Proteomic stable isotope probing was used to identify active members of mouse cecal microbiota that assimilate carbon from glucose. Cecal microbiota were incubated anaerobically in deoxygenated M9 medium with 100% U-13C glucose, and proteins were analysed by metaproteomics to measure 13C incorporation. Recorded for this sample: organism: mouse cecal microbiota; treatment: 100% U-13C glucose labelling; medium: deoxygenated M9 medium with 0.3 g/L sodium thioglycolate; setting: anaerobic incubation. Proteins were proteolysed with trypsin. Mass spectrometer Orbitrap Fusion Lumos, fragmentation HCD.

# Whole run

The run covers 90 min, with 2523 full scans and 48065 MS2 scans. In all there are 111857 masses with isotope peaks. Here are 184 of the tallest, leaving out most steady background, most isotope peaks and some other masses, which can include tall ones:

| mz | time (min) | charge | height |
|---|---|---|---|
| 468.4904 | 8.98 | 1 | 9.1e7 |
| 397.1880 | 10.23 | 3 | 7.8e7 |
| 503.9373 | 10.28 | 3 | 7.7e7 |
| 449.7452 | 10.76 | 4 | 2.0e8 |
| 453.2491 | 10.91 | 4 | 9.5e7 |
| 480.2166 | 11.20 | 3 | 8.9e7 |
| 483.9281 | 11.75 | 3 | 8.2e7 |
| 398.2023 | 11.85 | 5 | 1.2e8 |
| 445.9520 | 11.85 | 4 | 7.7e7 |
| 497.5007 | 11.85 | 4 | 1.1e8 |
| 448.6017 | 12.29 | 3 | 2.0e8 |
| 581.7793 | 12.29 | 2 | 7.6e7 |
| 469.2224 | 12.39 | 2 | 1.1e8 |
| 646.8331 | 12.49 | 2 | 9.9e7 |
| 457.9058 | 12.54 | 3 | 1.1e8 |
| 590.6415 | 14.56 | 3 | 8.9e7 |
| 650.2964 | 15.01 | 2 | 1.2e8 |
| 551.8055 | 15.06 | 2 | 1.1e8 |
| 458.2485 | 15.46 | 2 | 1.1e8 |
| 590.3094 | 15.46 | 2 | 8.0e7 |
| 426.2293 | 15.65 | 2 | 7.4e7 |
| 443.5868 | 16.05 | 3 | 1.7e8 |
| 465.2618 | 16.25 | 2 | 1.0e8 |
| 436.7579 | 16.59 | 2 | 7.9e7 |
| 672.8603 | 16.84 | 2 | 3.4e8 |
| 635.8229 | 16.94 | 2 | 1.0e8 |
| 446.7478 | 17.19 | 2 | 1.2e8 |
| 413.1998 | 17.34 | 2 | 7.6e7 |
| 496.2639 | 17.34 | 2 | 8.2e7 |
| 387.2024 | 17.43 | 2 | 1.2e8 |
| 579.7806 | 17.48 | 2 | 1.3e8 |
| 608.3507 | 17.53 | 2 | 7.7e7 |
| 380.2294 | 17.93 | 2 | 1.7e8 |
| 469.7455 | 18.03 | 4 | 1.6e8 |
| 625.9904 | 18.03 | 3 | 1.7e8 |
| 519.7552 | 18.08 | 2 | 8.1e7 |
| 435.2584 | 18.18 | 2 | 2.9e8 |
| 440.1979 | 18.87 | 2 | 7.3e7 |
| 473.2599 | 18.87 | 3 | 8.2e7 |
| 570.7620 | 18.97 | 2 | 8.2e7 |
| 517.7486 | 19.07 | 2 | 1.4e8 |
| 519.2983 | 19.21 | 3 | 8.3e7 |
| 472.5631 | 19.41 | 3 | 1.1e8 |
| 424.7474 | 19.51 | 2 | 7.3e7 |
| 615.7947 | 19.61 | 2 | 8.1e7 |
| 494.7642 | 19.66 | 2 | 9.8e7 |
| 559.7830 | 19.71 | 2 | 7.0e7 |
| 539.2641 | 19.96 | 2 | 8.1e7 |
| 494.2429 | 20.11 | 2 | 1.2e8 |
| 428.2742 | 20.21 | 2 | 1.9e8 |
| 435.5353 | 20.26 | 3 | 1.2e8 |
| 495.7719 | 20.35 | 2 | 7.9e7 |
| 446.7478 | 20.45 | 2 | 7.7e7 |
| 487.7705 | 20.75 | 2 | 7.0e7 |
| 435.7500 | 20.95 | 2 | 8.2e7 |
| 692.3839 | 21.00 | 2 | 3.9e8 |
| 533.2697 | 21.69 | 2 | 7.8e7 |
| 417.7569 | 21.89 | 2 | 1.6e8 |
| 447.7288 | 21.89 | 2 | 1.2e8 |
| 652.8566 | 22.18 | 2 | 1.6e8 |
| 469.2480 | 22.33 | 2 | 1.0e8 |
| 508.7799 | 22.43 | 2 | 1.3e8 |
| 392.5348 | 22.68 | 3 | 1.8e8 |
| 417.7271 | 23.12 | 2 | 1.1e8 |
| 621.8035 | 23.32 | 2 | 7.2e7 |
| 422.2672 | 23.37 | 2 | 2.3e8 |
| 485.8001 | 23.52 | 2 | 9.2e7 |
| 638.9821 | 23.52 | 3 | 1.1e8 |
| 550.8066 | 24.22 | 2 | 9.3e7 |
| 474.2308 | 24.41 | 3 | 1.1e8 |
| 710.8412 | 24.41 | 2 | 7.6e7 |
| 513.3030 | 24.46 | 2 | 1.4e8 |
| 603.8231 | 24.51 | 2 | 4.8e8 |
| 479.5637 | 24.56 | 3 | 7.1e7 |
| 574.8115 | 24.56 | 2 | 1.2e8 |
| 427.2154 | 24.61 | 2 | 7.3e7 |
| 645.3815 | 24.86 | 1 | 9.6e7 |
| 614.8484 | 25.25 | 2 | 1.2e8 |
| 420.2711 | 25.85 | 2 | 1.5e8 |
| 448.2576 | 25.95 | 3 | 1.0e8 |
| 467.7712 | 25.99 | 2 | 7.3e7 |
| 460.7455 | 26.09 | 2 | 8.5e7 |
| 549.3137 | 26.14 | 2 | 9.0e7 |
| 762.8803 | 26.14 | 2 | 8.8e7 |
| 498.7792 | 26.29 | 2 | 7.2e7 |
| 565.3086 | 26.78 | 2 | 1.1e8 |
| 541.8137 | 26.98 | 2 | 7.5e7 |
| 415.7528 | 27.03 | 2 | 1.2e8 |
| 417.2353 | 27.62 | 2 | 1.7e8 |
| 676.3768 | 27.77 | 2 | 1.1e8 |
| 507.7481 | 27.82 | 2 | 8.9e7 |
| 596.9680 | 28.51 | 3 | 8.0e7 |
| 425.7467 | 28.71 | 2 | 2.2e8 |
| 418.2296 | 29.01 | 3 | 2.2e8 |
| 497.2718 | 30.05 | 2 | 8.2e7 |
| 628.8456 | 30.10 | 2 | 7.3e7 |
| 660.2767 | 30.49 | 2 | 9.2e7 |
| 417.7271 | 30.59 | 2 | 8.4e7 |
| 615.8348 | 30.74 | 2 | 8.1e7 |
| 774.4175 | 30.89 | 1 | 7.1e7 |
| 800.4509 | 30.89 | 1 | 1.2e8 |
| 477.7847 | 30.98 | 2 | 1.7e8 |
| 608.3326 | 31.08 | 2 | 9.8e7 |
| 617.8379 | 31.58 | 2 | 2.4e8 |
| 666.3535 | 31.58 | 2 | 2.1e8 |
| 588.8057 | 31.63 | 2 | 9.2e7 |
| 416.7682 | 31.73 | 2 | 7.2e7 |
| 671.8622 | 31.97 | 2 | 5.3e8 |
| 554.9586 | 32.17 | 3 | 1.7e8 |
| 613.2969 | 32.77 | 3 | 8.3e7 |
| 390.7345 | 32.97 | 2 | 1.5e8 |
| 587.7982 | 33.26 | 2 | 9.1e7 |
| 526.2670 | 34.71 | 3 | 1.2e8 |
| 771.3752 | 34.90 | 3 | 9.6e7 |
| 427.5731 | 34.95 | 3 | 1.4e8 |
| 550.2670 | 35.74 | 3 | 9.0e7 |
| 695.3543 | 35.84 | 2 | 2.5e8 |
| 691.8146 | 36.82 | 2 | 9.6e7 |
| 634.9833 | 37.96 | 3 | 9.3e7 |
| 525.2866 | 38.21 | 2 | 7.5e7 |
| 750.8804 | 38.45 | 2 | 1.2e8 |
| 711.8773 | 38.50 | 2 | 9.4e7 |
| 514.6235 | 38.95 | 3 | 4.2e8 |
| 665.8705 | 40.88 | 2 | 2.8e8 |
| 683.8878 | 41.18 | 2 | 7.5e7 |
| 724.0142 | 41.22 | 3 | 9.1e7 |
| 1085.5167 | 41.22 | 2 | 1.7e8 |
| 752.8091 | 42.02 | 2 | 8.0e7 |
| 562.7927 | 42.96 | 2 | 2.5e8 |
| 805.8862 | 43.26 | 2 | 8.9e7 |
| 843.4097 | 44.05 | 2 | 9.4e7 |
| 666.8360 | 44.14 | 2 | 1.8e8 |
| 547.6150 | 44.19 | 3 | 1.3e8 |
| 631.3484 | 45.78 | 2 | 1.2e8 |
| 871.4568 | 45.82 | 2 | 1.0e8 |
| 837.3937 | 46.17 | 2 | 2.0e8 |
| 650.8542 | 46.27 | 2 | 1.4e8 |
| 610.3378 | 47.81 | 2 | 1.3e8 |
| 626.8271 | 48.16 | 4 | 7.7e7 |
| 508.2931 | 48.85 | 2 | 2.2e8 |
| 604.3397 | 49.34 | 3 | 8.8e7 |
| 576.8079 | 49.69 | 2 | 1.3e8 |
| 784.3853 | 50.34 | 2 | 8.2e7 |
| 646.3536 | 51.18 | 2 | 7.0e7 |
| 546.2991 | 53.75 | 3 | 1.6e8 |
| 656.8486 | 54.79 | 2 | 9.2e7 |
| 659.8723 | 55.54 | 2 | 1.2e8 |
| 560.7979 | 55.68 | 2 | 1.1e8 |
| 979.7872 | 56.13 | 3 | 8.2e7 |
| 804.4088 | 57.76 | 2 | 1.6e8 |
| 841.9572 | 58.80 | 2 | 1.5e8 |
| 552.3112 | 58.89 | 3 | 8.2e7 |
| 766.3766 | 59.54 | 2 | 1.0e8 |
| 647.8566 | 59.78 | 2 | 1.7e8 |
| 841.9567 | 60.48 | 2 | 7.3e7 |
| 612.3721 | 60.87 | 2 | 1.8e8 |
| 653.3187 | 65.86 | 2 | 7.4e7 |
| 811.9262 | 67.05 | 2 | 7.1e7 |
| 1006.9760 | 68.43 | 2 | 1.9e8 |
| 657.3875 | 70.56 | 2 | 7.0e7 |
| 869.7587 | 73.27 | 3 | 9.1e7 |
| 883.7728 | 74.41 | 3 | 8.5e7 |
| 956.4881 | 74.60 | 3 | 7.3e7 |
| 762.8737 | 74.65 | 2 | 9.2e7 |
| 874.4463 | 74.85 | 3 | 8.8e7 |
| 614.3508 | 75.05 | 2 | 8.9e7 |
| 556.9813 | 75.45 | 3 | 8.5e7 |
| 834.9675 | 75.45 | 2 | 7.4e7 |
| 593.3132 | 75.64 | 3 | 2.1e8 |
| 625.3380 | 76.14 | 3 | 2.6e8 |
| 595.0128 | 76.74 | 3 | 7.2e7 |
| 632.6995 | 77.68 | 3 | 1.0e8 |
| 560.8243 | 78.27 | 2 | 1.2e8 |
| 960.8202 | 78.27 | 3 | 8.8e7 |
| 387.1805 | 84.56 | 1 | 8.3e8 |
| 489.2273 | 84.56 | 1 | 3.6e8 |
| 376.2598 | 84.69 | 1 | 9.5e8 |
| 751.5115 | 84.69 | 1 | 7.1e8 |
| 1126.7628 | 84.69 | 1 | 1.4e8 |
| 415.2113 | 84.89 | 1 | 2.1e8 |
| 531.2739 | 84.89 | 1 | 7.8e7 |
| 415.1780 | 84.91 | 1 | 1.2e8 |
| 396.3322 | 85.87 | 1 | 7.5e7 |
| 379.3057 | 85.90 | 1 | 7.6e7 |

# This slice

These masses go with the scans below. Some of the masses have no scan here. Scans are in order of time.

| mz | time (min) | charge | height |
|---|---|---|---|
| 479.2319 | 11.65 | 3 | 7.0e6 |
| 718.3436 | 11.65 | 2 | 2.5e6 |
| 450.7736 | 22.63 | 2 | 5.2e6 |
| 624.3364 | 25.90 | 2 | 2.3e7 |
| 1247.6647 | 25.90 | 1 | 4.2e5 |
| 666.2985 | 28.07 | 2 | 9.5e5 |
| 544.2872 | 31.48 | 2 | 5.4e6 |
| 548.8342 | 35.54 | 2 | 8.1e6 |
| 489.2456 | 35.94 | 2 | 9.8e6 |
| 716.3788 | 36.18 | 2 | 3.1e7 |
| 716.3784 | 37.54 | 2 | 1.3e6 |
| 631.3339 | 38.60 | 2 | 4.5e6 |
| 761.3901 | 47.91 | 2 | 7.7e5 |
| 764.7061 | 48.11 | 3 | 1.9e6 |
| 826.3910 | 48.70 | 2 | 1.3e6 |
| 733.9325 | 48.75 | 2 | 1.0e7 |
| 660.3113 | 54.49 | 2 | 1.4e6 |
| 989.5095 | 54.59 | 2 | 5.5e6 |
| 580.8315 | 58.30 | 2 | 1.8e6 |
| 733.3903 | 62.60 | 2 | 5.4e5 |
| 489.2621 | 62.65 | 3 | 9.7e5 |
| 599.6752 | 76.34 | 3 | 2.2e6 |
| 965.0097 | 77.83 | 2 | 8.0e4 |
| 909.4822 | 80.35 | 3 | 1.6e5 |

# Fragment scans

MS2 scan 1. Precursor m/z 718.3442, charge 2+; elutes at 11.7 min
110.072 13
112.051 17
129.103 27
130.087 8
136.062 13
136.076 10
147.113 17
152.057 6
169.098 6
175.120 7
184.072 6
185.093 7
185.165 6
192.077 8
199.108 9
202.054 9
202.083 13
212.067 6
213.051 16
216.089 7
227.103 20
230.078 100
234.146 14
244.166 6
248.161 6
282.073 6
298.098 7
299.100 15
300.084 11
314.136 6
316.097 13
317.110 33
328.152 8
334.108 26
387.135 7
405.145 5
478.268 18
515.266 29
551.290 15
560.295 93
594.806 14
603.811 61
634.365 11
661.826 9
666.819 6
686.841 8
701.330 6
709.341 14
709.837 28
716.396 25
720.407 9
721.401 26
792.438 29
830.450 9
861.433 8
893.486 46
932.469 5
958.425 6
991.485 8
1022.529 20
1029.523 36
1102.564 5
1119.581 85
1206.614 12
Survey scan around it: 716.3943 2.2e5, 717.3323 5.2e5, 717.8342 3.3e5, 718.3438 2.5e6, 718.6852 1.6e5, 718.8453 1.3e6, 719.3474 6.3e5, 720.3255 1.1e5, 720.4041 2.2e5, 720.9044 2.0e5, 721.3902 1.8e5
Identified fragments: 147.11 is y1, 234.15 is y2, 478.27 is y4, 634.37 is y5, 721.40 is y6, 792.44 is y7, 893.49 is y8, 1022.53 is y9, 1119.58 is y10, 560.30 is y10++, 1206.61 is y11, 603.81 is y11++, 230.08 is b2, 317.11 is b3, 958.43 is b9, 129.10 is y1-H2O, 130.09 is y1-NH3, 1102.56 is y10-NH3, 551.29 is y10-H2O++, 594.81 is y11-H2O++, 212.07 is b2-H2O, 213.05 is b2-NH3, 299.10 is b3-H2O, 300.08 is b3-NH3, 202.08 is a2, 709.34 is parent-H2O++, 709.84 is parent-NH3++, 185.09 is int(SP), 199.11 is int(PE-CO), 227.10 is int(PE), 314.14 is int(SPE), 328.15 is int(PET)
Suggested sequence: NDSPETASRPFSK (almost certain)

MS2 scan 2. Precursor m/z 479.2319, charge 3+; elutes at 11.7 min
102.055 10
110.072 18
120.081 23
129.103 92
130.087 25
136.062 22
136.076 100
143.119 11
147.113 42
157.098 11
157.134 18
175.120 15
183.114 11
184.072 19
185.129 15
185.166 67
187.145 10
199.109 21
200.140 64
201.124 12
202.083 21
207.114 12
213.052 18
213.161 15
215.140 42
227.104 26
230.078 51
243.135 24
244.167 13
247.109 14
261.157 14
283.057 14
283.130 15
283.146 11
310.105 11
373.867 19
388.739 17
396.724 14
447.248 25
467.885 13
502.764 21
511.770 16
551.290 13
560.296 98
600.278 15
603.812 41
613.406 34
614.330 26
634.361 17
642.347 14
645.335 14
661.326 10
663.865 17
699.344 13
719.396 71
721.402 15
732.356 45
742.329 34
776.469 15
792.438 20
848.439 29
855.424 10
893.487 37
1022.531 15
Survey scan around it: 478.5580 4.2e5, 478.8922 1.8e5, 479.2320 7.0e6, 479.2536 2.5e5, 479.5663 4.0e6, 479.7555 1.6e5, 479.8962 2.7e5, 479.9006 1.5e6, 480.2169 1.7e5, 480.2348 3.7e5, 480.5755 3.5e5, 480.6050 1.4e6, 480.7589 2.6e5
The same neutral mass as scan 1, at another charge and at about the same time. Recurring here: that scan's b2, y1, y6, y7, y8, y9, y10++ and y11++.
Identified fragments: 147.11 is y1, 721.40 is y6, 792.44 is y7, 396.72 is y7++, 893.49 is y8, 447.25 is y8++, 1022.53 is y9, 511.77 is y9++, 560.30 is y10++, 373.87 is y10+++, 603.81 is y11++, 661.33 is y12++, 230.08 is b2, 129.10 is y1-H2O, 130.09 is y1-NH3, 502.76 is y9-H2O++, 551.29 is y10-H2O++, 213.05 is b2-NH3, 202.08 is a2, 102.06 is immonium E, 120.08 is immonium F
Suggested sequence: NDSPETASRPFSK (almost certain)

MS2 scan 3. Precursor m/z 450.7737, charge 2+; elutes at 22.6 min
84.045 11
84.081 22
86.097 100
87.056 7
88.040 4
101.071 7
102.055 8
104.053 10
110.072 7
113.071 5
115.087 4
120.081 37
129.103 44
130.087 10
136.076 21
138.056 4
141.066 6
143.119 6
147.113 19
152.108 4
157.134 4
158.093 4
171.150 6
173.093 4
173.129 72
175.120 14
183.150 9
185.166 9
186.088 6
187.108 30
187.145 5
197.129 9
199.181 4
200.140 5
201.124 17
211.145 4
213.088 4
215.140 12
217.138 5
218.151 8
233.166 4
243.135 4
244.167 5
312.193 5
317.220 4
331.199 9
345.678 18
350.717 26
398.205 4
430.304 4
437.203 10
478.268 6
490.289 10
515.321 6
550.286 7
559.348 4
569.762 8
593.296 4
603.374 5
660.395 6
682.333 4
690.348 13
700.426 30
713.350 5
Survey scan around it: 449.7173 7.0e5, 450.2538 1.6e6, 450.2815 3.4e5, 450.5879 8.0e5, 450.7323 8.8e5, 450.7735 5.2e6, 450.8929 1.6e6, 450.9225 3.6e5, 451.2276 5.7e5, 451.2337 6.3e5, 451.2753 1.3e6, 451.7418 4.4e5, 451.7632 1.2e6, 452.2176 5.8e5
Identified fragments: 147.11 is y1, 490.29 is y4, 603.37 is y5, 700.43 is y6, 350.72 is y6++, 201.12 is b2, 129.10 is y1-H2O, 130.09 is y1-NH3, 173.13 is a2, 312.19 is int(PLT), 84.05 is immonium E-H2O, 84.08 is immonium K-NH3, 86.10 is immonium L/I, 102.06 is immonium E
Suggested sequence: TVPLTLEK (highly likely)

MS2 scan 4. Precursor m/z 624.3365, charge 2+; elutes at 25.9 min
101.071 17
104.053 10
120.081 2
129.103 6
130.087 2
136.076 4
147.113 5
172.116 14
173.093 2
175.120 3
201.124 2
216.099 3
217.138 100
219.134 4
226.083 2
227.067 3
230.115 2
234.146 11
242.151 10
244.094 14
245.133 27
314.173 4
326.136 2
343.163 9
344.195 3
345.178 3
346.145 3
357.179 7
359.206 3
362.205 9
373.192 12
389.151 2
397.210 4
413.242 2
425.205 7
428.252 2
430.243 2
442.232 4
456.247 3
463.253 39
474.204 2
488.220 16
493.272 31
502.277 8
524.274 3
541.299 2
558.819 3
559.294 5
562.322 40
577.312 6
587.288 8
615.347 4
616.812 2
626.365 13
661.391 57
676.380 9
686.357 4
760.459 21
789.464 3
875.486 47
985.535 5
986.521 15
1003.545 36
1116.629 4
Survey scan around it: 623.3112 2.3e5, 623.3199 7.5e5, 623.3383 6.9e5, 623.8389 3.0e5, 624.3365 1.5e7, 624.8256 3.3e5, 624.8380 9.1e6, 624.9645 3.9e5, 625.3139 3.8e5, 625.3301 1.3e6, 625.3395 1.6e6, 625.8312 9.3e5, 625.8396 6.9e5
Identified fragments: 147.11 is y1, 234.15 is y2, 362.21 is y3, 463.25 is y4, 562.32 is y5, 661.39 is y6, 760.46 is y7, 875.49 is y8, 1003.55 is y9, 502.28 is y9++, 1116.63 is y10, 558.82 is y10++, 245.13 is b2, 373.19 is b3, 488.22 is b4, 587.29 is b5, 686.36 is b6, 129.10 is y1-H2O, 130.09 is y1-NH3, 344.20 is y3-H2O, 345.18 is y3-NH3, 985.54 is y9-H2O, 986.52 is y9-NH3, 493.27 is y9-H2O++, 217.14 is a2, 559.29 is a5, 201.12 is int(VT), 216.10 is int(QS), 230.12 is int(TQ), 242.15 is int(LQ), 244.09 is int(QD), 314.17 is int(DVV), 343.16 is int(QDV), 357.18 is int(LQD), 413.24 is int(DVVV), 428.25 is int(VVTQ), 442.23 is int(QDVV), 456.25 is int(LQDV), 101.07 is immonium Q, 104.05 is immonium M
Suggested sequence: MLQDVVVTQSK (almost certain)
Likely co-fragmented peptide: ASSQSIVFASPR (2+, m/z 625.33): 175.12 is y1, 359.21 is y3, 430.24 is y4, 577.31 is y5, 676.38 is y6, 789.46 is y7

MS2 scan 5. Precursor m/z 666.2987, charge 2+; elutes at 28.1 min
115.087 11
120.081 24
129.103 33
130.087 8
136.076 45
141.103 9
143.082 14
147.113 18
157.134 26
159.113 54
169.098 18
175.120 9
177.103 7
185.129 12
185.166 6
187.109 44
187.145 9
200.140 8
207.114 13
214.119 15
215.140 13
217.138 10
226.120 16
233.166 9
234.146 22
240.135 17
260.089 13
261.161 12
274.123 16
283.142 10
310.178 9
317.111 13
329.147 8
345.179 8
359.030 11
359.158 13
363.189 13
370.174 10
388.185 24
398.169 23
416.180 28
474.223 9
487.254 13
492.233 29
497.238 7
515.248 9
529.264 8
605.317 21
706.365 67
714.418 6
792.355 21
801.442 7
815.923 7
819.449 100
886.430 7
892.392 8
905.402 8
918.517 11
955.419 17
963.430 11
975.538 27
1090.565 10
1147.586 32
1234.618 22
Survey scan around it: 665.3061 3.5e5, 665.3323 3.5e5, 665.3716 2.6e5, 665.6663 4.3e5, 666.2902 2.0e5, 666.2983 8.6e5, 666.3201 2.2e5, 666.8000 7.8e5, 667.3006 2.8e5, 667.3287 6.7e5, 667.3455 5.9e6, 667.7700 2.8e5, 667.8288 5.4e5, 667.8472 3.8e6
Identified fragments: 147.11 is y1, 792.36 is y7, 955.42 is y8, 143.08 is b2, 214.12 is b3, 129.10 is y1-H2O, 130.09 is y1-NH3, 115.09 is a2, 136.08 is immonium Y
Suggested sequence: AAAYYGSEDAWK (highly likely)

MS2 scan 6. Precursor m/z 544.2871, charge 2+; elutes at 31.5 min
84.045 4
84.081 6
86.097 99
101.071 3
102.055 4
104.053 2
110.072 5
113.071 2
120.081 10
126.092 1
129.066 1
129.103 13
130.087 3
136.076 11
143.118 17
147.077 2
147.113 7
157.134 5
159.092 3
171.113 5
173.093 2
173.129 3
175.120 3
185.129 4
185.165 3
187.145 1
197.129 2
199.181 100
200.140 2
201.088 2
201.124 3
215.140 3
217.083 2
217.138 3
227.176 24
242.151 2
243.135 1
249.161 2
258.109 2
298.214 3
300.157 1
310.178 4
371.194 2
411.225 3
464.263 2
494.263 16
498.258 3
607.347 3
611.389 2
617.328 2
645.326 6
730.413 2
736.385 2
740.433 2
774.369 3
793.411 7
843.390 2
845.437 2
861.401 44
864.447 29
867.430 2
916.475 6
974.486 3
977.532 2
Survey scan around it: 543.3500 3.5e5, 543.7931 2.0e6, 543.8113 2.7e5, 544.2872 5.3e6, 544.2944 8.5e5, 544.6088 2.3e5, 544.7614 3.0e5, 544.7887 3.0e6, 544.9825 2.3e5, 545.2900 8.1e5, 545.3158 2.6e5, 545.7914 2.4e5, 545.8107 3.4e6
Identified fragments: 147.11 is y1, 310.18 is y2, 411.23 is y3, 498.26 is y4, 645.33 is y5, 774.37 is y6, 861.40 is y7, 974.49 is y8, 227.18 is b2, 129.10 is y1-H2O, 130.09 is y1-NH3, 843.39 is y7-H2O, 199.18 is a2, 173.13 is int(IS-CO), 201.12 is int(IS), 217.08 is int(SE), 84.05 is immonium E-H2O, 84.08 is immonium K-NH3, 86.10 is immonium L/I, 102.06 is immonium E, 120.08 is immonium F, 136.08 is immonium Y
Suggested sequence: LISEFSTYK (almost certain)

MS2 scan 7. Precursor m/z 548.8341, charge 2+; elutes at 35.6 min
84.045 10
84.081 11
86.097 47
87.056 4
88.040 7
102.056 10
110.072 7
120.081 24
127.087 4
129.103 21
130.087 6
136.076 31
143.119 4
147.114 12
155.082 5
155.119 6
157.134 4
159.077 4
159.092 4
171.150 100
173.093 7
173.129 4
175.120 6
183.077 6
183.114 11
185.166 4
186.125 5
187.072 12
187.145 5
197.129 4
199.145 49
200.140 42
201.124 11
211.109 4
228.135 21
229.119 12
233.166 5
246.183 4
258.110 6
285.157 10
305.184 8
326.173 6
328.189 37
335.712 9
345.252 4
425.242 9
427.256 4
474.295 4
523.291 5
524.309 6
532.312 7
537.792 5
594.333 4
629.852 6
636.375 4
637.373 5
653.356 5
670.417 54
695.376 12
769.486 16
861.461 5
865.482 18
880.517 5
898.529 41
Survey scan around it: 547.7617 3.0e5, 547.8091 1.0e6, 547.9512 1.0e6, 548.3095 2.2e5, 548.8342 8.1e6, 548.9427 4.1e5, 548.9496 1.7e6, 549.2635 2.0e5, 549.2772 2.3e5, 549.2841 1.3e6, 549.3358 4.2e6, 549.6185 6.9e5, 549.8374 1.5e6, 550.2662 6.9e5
Identified fragments: 147.11 is y1, 246.18 is y2, 345.25 is y3, 474.30 is y4, 670.42 is y6, 335.71 is y6++, 769.49 is y7, 898.53 is y8, 199.15 is b2, 328.19 is b3, 427.26 is b4, 524.31 is b5, 129.10 is y1-H2O, 130.09 is y1-NH3, 880.52 is y8-H2O, 171.15 is a2, 197.13 is int(VP), 201.12 is int(VE-CO), 211.11 is int(VE-H2O), 229.12 is int(VE), 326.17 is int(EVP), 425.24 is int(VEVP), 84.05 is immonium E-H2O, 84.08 is immonium K-NH3, 102.06 is immonium E
Suggested sequence: VVEVPVEVVK (almost certain)

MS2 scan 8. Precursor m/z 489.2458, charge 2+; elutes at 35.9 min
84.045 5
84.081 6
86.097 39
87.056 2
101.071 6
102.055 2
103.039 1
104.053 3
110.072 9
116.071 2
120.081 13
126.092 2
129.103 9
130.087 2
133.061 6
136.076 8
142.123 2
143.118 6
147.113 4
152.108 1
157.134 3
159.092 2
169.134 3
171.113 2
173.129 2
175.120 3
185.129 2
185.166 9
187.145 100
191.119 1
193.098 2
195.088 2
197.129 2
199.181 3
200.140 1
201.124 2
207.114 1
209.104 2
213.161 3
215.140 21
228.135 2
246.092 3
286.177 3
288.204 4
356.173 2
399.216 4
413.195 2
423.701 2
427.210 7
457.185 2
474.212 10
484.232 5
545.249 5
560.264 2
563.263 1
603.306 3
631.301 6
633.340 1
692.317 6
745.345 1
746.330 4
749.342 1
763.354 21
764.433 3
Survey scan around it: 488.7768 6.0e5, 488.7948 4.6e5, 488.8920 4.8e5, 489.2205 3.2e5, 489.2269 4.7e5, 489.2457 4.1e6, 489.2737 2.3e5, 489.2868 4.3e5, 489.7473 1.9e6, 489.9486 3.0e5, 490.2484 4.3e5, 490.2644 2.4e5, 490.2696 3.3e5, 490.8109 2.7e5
Identified fragments: 133.06 is y1, 474.21 is y4, 545.25 is y5, 692.32 is y6, 763.35 is y7, 215.14 is b2, 286.18 is b3, 457.19 is y4-NH3, 746.33 is y7-NH3, 197.13 is b2-H2O, 187.15 is a2, 157.13 is int(LA-CO), 185.13 is int(LA), 195.09 is int(HG), 209.10 is int(AH), 356.17 is int(FAH), 413.20 is int(FAHG), 427.21 is int(AFAH), 86.10 is immonium L/I, 87.06 is immonium N, 110.07 is immonium H, 120.08 is immonium F
Suggested sequence: TLAFAHGFN (almost certain)

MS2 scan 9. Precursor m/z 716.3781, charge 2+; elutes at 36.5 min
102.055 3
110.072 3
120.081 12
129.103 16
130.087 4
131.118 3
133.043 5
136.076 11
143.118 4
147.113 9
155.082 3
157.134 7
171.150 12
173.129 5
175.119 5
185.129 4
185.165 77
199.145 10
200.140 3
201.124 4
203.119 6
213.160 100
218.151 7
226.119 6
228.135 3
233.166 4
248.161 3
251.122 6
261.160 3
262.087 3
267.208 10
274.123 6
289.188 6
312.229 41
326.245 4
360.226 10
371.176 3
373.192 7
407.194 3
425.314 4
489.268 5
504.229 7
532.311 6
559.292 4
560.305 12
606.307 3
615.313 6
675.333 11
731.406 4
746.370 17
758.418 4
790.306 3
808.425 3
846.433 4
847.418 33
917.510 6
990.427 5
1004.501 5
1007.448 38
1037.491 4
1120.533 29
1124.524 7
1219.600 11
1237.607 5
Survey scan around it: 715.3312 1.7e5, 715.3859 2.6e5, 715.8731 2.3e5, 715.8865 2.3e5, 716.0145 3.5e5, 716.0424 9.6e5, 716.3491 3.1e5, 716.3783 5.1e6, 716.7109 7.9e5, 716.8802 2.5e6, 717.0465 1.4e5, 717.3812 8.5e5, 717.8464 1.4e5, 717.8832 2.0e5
Identified fragments: 147.11 is y1, 218.15 is y2, 289.19 is y3, 360.23 is y4, 489.27 is y5, 560.31 is y6, 675.33 is y7, 746.37 is y8, 847.42 is y9, 1007.45 is y10, 504.23 is y10++, 1120.53 is y11, 1219.60 is y12, 213.16 is b2, 312.23 is b3, 425.31 is b4, 129.10 is y1-H2O, 130.09 is y1-NH3, 200.14 is y2-H2O, 201.12 is y2-NH3, 990.43 is y10-NH3, 185.17 is a2, 262.09 is int(C(cam)T), 274.12 is int(LC(cam)), 326.25 is int(LVL), 373.19 is int(VLC(cam)), 102.06 is immonium E, 133.04 is immonium C(cam)
Suggested sequence: VLVLC(cam)TADAEAAAK (almost certain)

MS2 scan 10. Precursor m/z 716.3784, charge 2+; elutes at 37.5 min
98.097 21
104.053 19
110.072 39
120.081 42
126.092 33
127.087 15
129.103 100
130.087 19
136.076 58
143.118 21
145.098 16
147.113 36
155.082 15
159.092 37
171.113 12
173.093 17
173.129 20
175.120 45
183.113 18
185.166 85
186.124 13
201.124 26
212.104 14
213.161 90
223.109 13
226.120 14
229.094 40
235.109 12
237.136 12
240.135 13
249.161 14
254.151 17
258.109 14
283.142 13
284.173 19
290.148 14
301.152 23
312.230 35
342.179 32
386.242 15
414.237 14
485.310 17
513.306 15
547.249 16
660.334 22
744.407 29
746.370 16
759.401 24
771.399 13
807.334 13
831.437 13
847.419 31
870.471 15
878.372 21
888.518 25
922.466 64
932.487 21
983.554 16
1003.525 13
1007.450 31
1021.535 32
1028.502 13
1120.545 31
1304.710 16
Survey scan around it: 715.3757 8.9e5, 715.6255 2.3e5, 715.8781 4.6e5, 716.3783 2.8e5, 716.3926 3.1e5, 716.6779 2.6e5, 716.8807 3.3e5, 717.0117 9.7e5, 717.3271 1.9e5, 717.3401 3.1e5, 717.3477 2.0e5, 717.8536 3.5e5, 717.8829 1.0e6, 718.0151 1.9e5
The same precursor as scan 9. The peaks in common include scan 9's b2, b3, y1, y8, y9 and y10.
Identified fragments: 147.11 is y1, 746.37 is y8, 847.42 is y9, 1007.45 is y10, 213.16 is b2, 312.23 is b3, 129.10 is y1-H2O, 130.09 is y1-NH3, 201.12 is y2-NH3, 185.17 is a2, 258.11 is int(ADA)
Suggested sequence: VLVLC(cam)TADAEAAAK (highly likely)

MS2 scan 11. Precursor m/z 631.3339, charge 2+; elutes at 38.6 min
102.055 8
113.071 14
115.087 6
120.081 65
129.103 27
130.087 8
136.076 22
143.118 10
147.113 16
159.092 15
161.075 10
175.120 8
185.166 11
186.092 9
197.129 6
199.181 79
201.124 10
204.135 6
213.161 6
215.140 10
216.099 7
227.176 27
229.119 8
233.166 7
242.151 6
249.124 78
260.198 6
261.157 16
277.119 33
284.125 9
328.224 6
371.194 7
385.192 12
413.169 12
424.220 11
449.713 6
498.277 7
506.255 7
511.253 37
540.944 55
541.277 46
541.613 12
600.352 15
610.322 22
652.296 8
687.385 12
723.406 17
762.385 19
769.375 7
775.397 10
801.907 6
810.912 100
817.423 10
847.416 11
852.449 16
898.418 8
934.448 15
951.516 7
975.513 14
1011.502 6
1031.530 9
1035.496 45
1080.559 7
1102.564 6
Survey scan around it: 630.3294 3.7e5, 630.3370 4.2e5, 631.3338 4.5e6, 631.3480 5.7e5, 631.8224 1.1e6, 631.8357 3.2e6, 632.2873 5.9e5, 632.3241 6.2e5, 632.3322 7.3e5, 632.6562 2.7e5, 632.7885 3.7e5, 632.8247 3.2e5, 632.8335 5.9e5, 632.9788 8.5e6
Identified fragments: 147.11 is y1, 260.20 is y2, 600.35 is y5, 687.39 is y6, 847.42 is y7, 934.45 is y8, 1035.50 is y9, 227.18 is b2, 328.22 is b3, 129.10 is y1-H2O, 130.09 is y1-NH3, 199.18 is a2, 159.09 is immonium W
Suggested sequence: LITSC(cam)SPGWIK (almost certain)

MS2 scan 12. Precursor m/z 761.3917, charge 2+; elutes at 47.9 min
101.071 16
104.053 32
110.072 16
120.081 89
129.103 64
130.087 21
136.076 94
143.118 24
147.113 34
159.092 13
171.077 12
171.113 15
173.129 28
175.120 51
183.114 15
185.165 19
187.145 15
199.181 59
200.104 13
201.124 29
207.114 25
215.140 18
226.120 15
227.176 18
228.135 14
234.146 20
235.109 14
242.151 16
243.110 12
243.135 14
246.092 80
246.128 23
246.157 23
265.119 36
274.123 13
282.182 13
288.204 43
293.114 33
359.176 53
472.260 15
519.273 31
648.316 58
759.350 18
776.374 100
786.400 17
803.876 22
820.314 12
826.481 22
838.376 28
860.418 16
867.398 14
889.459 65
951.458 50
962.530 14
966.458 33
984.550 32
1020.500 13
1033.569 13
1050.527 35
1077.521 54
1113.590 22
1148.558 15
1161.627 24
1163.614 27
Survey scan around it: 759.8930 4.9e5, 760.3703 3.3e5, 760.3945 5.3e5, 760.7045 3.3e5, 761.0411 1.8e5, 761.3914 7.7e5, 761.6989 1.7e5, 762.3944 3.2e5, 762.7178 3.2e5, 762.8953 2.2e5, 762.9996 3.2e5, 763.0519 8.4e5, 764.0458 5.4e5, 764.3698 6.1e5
Identified fragments: 147.11 is y1, 838.38 is y8, 951.46 is y9, 1050.53 is y10, 1163.61 is y11, 246.09 is b2, 359.18 is b3, 472.26 is b4, 129.10 is y1-H2O, 130.09 is y1-NH3, 104.05 is immonium M
Suggested sequence: MNILVLNC(cam)GSSSVK (highly likely)

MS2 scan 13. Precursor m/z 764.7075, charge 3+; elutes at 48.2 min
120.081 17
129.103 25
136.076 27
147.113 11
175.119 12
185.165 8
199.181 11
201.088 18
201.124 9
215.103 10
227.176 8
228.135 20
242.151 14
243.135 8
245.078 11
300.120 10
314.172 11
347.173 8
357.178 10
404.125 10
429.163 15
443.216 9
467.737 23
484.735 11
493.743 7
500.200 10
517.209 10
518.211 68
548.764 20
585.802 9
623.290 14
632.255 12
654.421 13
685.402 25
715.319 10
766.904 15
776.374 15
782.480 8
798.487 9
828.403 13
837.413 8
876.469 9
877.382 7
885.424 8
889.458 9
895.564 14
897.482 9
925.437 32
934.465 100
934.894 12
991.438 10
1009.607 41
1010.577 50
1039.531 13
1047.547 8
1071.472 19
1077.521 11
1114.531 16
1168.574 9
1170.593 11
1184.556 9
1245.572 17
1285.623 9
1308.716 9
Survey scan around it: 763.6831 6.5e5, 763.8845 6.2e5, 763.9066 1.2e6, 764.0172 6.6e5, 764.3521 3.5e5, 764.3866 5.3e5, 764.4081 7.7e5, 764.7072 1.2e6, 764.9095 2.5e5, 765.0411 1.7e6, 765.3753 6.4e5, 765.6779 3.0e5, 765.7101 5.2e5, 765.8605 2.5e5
Identified fragments: 147.11 is y1, 837.41 is y7, 934.47 is y8, 467.74 is y8++, 1047.55 is y9, 715.32 is b6, 828.40 is b7, 885.42 is b8, 443.22 is b8++, 493.74 is b9++, 1114.53 is b10, 1245.57 is b11, 623.29 is b11++, 129.10 is y1-H2O, 484.74 is b9-H2O++, 548.76 is b10-H2O++, 357.18 is int(QDI), 136.08 is immonium Y
Suggested sequence: HYNVSNLGTQMIPGQDINYK (highly likely)

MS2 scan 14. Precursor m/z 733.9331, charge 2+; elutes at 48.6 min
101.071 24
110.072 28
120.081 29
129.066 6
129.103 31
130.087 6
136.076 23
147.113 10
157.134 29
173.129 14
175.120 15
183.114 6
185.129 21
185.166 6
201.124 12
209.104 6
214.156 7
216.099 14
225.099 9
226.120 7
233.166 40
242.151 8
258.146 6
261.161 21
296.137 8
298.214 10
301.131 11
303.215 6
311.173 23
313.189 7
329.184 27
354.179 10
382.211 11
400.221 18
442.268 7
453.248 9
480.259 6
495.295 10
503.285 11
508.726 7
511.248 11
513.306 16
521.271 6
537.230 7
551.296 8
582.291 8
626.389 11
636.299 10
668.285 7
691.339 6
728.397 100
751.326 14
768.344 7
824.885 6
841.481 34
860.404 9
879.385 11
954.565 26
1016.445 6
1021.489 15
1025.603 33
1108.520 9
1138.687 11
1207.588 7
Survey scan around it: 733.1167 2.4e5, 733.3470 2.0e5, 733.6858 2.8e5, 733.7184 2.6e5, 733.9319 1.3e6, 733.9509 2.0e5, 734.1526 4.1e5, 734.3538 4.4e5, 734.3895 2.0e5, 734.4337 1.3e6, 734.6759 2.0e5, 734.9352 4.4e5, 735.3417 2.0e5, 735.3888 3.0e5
Identified fragments: 147.11 is y1, 503.29 is y5, 728.40 is y7, 841.48 is y8, 954.57 is y9, 1025.60 is y10, 1138.69 is y11, 201.12 is b2, 329.18 is b3, 442.27 is b4, 513.31 is b5, 626.39 is b6, 129.10 is y1-H2O, 130.09 is y1-NH3, 258.15 is y2-H2O, 183.11 is b2-H2O, 311.17 is b3-H2O, 495.30 is b5-H2O, 173.13 is a2, 298.21 is int(LAL), 313.19 is int(QLA), 354.18 is int(PQGA), 400.22 is int(SQLA), 453.25 is int(PQGAV), 582.29 is int(PQGAVE), 101.07 is immonium Q
Suggested sequence: ISQLALLPQGAVEK (almost certain)
Likely co-fragmented peptide: ALASHALSIFGDHQDVMAC(cam)R (3+, m/z 733.69): 175.12 is y1, 185.13 is b2, 480.26 is b5, 537.23 is y4, 551.30 is b6, 636.30 is y5, 751.33 is y6, 879.39 is y7, 1016.45 is y8

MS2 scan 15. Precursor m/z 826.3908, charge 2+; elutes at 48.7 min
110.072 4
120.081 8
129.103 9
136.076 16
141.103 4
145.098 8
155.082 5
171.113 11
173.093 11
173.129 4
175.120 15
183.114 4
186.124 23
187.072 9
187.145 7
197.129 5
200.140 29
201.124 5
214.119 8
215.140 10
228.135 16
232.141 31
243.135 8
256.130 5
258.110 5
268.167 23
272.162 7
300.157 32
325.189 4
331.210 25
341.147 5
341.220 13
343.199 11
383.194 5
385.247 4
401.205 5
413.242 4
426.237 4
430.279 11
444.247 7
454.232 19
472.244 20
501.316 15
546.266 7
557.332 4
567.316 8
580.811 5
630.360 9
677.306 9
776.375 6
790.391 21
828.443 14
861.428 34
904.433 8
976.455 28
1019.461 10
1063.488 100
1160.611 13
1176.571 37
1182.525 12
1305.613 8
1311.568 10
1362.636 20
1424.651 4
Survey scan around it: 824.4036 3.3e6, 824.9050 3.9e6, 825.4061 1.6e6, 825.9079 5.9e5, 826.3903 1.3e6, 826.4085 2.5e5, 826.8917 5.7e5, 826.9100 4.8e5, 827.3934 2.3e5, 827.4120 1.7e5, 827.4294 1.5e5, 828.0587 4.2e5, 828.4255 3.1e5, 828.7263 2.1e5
Identified fragments: no ion series assigned
Suggested sequence: unidentified

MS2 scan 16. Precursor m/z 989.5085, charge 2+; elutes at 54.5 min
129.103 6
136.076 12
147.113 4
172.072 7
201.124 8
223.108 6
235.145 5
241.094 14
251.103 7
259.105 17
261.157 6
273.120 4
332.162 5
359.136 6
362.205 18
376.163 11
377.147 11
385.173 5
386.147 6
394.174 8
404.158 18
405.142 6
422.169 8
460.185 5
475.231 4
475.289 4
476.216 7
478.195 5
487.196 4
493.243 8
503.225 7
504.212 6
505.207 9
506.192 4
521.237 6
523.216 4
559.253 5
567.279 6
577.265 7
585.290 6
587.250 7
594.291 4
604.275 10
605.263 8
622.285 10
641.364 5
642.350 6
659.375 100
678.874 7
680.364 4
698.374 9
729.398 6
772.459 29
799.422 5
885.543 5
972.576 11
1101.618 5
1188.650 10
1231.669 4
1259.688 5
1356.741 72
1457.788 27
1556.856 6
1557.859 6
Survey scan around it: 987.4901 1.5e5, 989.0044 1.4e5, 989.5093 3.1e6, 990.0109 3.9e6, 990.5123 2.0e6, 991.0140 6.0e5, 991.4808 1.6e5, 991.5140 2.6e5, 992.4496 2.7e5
Identified fragments: 147.11 is y1, 261.16 is y2, 362.21 is y3, 475.29 is y4, 659.38 is y6, 772.46 is y7, 885.54 is y8, 972.58 is y9, 1101.62 is y10, 1188.65 is y11, 1259.69 is y12, 1356.74 is y13, 678.87 is y13++, 1457.79 is y14, 729.40 is y14++, 1556.86 is y15, 172.07 is b2, 259.11 is b3, 422.17 is b4, 521.24 is b5, 622.29 is b6, 129.10 is y1-H2O, 641.36 is y6-H2O, 642.35 is y6-NH3, 241.09 is b3-H2O, 404.16 is b4-H2O, 405.14 is b4-NH3, 503.23 is b5-H2O, 504.21 is b5-NH3, 604.28 is b6-H2O, 605.26 is b6-NH3, 394.17 is a4, 493.24 is a5, 594.29 is a6, 201.12 is int(VT), 223.11 is int(SY-CO), 251.10 is int(SY), 385.17 is int(PASE), 585.29 is int(PASESI), 136.08 is immonium Y, 1557.86 is y15 isotope
Suggested sequence: GNSYVTPASESILPSITNK (almost certain)

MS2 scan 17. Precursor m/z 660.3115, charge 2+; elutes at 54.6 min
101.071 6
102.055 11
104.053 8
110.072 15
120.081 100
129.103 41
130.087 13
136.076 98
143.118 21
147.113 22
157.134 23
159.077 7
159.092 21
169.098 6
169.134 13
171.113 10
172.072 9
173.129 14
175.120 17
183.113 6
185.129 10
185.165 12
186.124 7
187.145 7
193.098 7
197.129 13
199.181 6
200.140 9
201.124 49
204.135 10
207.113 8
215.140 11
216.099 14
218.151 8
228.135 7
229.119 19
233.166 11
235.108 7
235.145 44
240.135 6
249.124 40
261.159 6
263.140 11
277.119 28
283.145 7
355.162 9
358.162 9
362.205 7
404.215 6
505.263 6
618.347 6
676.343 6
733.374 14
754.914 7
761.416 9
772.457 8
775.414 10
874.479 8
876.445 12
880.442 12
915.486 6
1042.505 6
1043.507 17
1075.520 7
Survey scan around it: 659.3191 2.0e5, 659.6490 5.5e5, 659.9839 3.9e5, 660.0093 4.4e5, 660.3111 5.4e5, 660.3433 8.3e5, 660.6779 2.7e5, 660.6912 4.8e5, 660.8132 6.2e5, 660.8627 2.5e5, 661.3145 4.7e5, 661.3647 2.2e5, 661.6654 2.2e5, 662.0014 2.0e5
Identified fragments: 147.11 is y1, 204.14 is y2, 404.22 is y4, 505.26 is y5, 618.35 is y6, 733.37 is y7, 880.44 is y8, 1043.51 is y9, 277.12 is b2, 129.10 is y1-H2O, 130.09 is y1-NH3, 186.12 is y2-H2O, 249.12 is a2, 102.06 is immonium E, 120.08 is immonium F, 136.08 is immonium Y
Suggested sequence: FEYFDLTAEGK (almost certain)

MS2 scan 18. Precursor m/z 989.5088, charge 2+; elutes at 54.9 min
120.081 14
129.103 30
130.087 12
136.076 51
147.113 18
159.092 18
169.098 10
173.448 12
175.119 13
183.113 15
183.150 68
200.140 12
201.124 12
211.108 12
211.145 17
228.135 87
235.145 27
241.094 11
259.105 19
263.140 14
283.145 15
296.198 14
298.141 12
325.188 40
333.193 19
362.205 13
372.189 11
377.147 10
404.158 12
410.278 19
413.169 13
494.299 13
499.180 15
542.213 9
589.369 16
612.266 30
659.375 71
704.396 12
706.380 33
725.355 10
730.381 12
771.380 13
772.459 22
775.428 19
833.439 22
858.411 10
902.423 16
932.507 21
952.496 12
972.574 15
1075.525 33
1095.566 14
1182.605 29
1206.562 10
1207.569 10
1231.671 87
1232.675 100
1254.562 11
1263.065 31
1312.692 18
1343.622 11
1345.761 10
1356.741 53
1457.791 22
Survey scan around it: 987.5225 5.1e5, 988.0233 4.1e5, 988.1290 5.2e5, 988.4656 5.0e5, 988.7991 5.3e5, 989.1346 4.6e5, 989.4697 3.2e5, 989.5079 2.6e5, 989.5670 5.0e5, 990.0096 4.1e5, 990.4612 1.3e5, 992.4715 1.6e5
The same precursor as scan 16 and at about the same time. The peaks in common include scan 16's b3, y1, y3, y6, y7, y9, y13 and y14.
Identified fragments: 147.11 is y1, 362.21 is y3, 659.38 is y6, 772.46 is y7, 972.57 is y9, 1356.74 is y13, 1457.79 is y14, 259.11 is b3, 1206.56 is b12, 129.10 is y1-H2O, 130.09 is y1-NH3, 952.50 is y18-NH3++, 241.09 is b3-H2O, 404.16 is b4-H2O, 136.08 is immonium Y, 1207.57 is b12 isotope
Suggested sequence: GNSYVTPASESILPSITNK (highly likely)
Likely co-fragmented peptide: LNPIPAEDEQNEDDTVSYVEDASGKVK (3+, m/z 988.13): 228.14 is b2, 325.19 is b3, 589.37 is y6, 704.40 is y7, 833.44 is y8, 932.51 is y9, 1095.57 is y10, 1182.61 is y11

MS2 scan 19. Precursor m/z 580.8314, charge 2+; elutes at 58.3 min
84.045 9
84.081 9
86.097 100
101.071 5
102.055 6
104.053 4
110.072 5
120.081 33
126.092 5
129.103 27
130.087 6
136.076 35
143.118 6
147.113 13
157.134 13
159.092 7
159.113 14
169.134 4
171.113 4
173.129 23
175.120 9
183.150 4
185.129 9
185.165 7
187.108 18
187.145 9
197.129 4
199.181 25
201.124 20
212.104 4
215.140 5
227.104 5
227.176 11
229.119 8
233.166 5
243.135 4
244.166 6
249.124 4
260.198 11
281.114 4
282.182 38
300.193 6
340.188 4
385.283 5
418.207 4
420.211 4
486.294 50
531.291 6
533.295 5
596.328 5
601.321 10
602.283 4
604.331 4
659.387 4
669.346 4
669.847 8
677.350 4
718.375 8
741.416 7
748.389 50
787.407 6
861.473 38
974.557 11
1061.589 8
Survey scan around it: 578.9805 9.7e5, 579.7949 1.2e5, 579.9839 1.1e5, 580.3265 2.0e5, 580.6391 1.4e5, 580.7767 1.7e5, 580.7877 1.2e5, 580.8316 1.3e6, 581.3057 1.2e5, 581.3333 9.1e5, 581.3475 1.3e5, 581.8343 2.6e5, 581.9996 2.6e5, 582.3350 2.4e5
Identified fragments: 147.11 is y1, 260.20 is y2, 486.29 is y4, 601.32 is y5, 748.39 is y6, 861.47 is y7, 974.56 is y8, 1061.59 is y9, 187.11 is b2, 300.19 is b3, 129.10 is y1-H2O, 130.09 is y1-NH3, 282.18 is b3-H2O, 159.11 is a2, 173.13 is int(SI-CO), 199.18 is int(II-CO), 201.12 is int(SI), 215.14 is int(EL-CO), 227.10 is int(PE), 227.18 is int(II), 243.14 is int(EL), 340.19 is int(PEL), 84.05 is immonium E-H2O, 84.08 is immonium K-NH3, 86.10 is immonium L/I, 102.06 is immonium E, 120.08 is immonium F
Suggested sequence: VSIIFDPELK (almost certain)

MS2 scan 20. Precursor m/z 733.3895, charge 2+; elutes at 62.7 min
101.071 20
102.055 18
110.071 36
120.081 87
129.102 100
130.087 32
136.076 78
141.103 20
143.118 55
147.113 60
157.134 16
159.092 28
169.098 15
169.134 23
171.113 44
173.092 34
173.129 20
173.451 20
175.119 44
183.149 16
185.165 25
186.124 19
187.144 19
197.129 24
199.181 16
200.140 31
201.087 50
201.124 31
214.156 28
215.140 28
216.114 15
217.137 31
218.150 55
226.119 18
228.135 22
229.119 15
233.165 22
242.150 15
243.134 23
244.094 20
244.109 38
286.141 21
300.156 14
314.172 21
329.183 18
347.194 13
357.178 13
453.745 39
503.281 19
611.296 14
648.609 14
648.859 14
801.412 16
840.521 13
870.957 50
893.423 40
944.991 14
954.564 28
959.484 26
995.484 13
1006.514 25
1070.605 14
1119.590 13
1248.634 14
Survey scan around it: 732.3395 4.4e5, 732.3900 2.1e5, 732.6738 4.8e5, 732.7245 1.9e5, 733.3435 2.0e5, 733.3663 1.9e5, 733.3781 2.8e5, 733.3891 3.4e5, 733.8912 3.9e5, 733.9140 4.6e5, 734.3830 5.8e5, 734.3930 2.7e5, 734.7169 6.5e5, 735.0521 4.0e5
Identified fragments: 147.11 is y1, 218.15 is y2, 347.19 is y3, 893.42 is b7, 1006.51 is b8, 1119.59 is b9, 1248.63 is b10, 129.10 is y1-H2O, 130.09 is y1-NH3, 200.14 is y2-H2O, 201.12 is y2-NH3, 329.18 is y3-H2O, 314.17 is int(IEA), 102.06 is immonium E, 120.08 is immonium F
Suggested sequence: TRDMFLEIIEAK (highly likely)

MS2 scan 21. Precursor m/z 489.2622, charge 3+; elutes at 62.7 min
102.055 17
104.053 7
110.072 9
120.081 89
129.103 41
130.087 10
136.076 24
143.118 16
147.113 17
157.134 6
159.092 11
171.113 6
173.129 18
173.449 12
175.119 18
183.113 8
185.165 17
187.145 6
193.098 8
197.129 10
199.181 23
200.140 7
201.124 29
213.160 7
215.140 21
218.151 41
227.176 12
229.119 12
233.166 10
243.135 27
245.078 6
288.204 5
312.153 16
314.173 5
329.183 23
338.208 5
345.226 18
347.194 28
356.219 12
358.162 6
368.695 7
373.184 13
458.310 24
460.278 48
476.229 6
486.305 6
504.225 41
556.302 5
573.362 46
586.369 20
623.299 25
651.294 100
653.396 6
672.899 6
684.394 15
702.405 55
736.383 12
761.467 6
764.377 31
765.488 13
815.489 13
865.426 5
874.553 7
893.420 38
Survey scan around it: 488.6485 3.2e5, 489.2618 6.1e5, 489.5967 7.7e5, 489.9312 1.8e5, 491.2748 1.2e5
The same neutral mass as scan 20, in a different charge state and at about the same time. Shared peaks include that scan's b7, y1, y2 and y3.
Identified fragments: 147.11 is y1, 218.15 is y2, 347.19 is y3, 460.28 is y4, 573.36 is y5, 702.41 is y6, 815.49 is y7, 373.18 is b3, 504.23 is b4, 651.29 is b5, 764.38 is b6, 893.42 is b7, 129.10 is y1-H2O, 130.09 is y1-NH3, 200.14 is y2-H2O, 201.12 is y2-NH3, 329.18 is y3-H2O, 684.39 is y6-H2O, 476.23 is a4, 623.30 is a5, 736.38 is a6, 865.43 is a7, 199.18 is int(II-CO), 215.14 is int(LE-CO), 227.18 is int(II), 243.14 is int(LE), 314.17 is int(IEA), 338.21 is int(LEI-H2O), 356.22 is int(LEI), 102.06 is immonium E, 104.05 is immonium M, 120.08 is immonium F
Suggested sequence: TRDMFLEIIEAK (almost certain)

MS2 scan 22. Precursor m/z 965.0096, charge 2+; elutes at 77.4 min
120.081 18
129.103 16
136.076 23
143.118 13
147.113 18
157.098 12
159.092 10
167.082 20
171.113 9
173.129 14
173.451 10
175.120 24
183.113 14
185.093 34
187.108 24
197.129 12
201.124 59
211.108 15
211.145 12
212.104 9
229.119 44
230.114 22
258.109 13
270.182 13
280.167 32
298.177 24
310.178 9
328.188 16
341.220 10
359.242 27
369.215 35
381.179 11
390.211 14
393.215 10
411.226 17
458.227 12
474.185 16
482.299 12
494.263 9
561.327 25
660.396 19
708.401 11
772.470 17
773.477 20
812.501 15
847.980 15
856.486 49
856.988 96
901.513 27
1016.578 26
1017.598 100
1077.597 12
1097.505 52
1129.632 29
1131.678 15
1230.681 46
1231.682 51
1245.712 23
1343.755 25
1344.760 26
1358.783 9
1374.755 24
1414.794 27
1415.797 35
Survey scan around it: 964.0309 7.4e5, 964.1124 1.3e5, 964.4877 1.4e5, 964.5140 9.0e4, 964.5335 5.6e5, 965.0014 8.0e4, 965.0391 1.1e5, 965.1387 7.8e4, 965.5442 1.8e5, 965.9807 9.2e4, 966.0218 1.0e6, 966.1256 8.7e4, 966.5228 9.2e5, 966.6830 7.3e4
Identified fragments: no ion series assigned
Suggested sequence: unassigned

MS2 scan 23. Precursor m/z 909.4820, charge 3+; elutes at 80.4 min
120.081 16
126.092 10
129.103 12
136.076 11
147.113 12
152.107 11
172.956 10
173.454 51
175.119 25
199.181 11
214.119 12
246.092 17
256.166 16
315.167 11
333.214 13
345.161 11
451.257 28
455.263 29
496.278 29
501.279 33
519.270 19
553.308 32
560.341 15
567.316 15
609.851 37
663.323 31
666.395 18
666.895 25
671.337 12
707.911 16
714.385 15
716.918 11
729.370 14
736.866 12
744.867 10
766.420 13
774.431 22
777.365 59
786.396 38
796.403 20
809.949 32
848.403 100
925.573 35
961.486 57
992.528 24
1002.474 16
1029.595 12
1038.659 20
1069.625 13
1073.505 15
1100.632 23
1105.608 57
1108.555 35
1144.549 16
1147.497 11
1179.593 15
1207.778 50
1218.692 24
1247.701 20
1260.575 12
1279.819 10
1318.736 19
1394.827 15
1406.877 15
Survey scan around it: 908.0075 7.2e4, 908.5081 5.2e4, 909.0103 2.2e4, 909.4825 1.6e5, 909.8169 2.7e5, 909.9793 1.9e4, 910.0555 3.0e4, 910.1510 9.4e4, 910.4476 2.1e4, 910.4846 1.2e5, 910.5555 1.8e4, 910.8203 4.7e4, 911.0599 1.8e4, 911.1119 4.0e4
Identified fragments: 175.12 is y1, 519.27 is y4, 663.32 is y6, 777.37 is y7, 848.40 is y8, 961.49 is y9, 1108.56 is y10, 1179.59 is y11, 796.40 is b7, 992.53 is b9, 1105.61 is b10, 553.31 is b10++, 1218.69 is b11, 609.85 is b11++, 666.40 is b12++, 716.92 is b13++, 774.43 is b14++, 809.95 is b15++, 707.91 is b13-H2O++, 120.08 is immonium F, 666.90 is b12++ isotope
Suggested sequence: IAIEHMTPVILLTDAFIANGSSAWR (almost certain)

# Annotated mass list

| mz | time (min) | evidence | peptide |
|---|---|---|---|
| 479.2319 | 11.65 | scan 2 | NDSPETASRPFSK |
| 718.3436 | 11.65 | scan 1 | NDSPETASRPFSK |
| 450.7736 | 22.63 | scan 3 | TVPLTLEK |
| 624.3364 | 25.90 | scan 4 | MLQDVVVTQSK |
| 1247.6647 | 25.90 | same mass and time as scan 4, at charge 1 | MLQDVVVTQSK |
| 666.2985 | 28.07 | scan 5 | AAAYYGSEDAWK |
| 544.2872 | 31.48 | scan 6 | LISEFSTYK |
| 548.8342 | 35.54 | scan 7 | VVEVPVEVVK |
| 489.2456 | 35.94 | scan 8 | TLAFAHGFN |
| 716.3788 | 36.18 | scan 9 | VLVLC(cam)TADAEAAAK |
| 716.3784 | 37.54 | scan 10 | VLVLC(cam)TADAEAAAK |
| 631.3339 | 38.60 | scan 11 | LITSC(cam)SPGWIK |
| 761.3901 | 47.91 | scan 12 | MNILVLNC(cam)GSSSVK |
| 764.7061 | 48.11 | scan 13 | HYNVSNLGTQMIPGQDINYK |
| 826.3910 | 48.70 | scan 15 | unassigned |
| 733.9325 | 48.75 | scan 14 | ISQLALLPQGAVEK |
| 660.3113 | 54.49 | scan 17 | FEYFDLTAEGK |
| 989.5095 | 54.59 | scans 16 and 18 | GNSYVTPASESILPSITNK |
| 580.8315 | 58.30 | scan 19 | VSIIFDPELK |
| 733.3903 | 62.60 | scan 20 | TRDMFLEIIEAK |
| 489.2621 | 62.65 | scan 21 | TRDMFLEIIEAK |
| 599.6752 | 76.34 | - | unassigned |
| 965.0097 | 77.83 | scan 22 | unassigned |
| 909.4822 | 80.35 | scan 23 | IAIEHMTPVILLTDAFIANGSSAWR |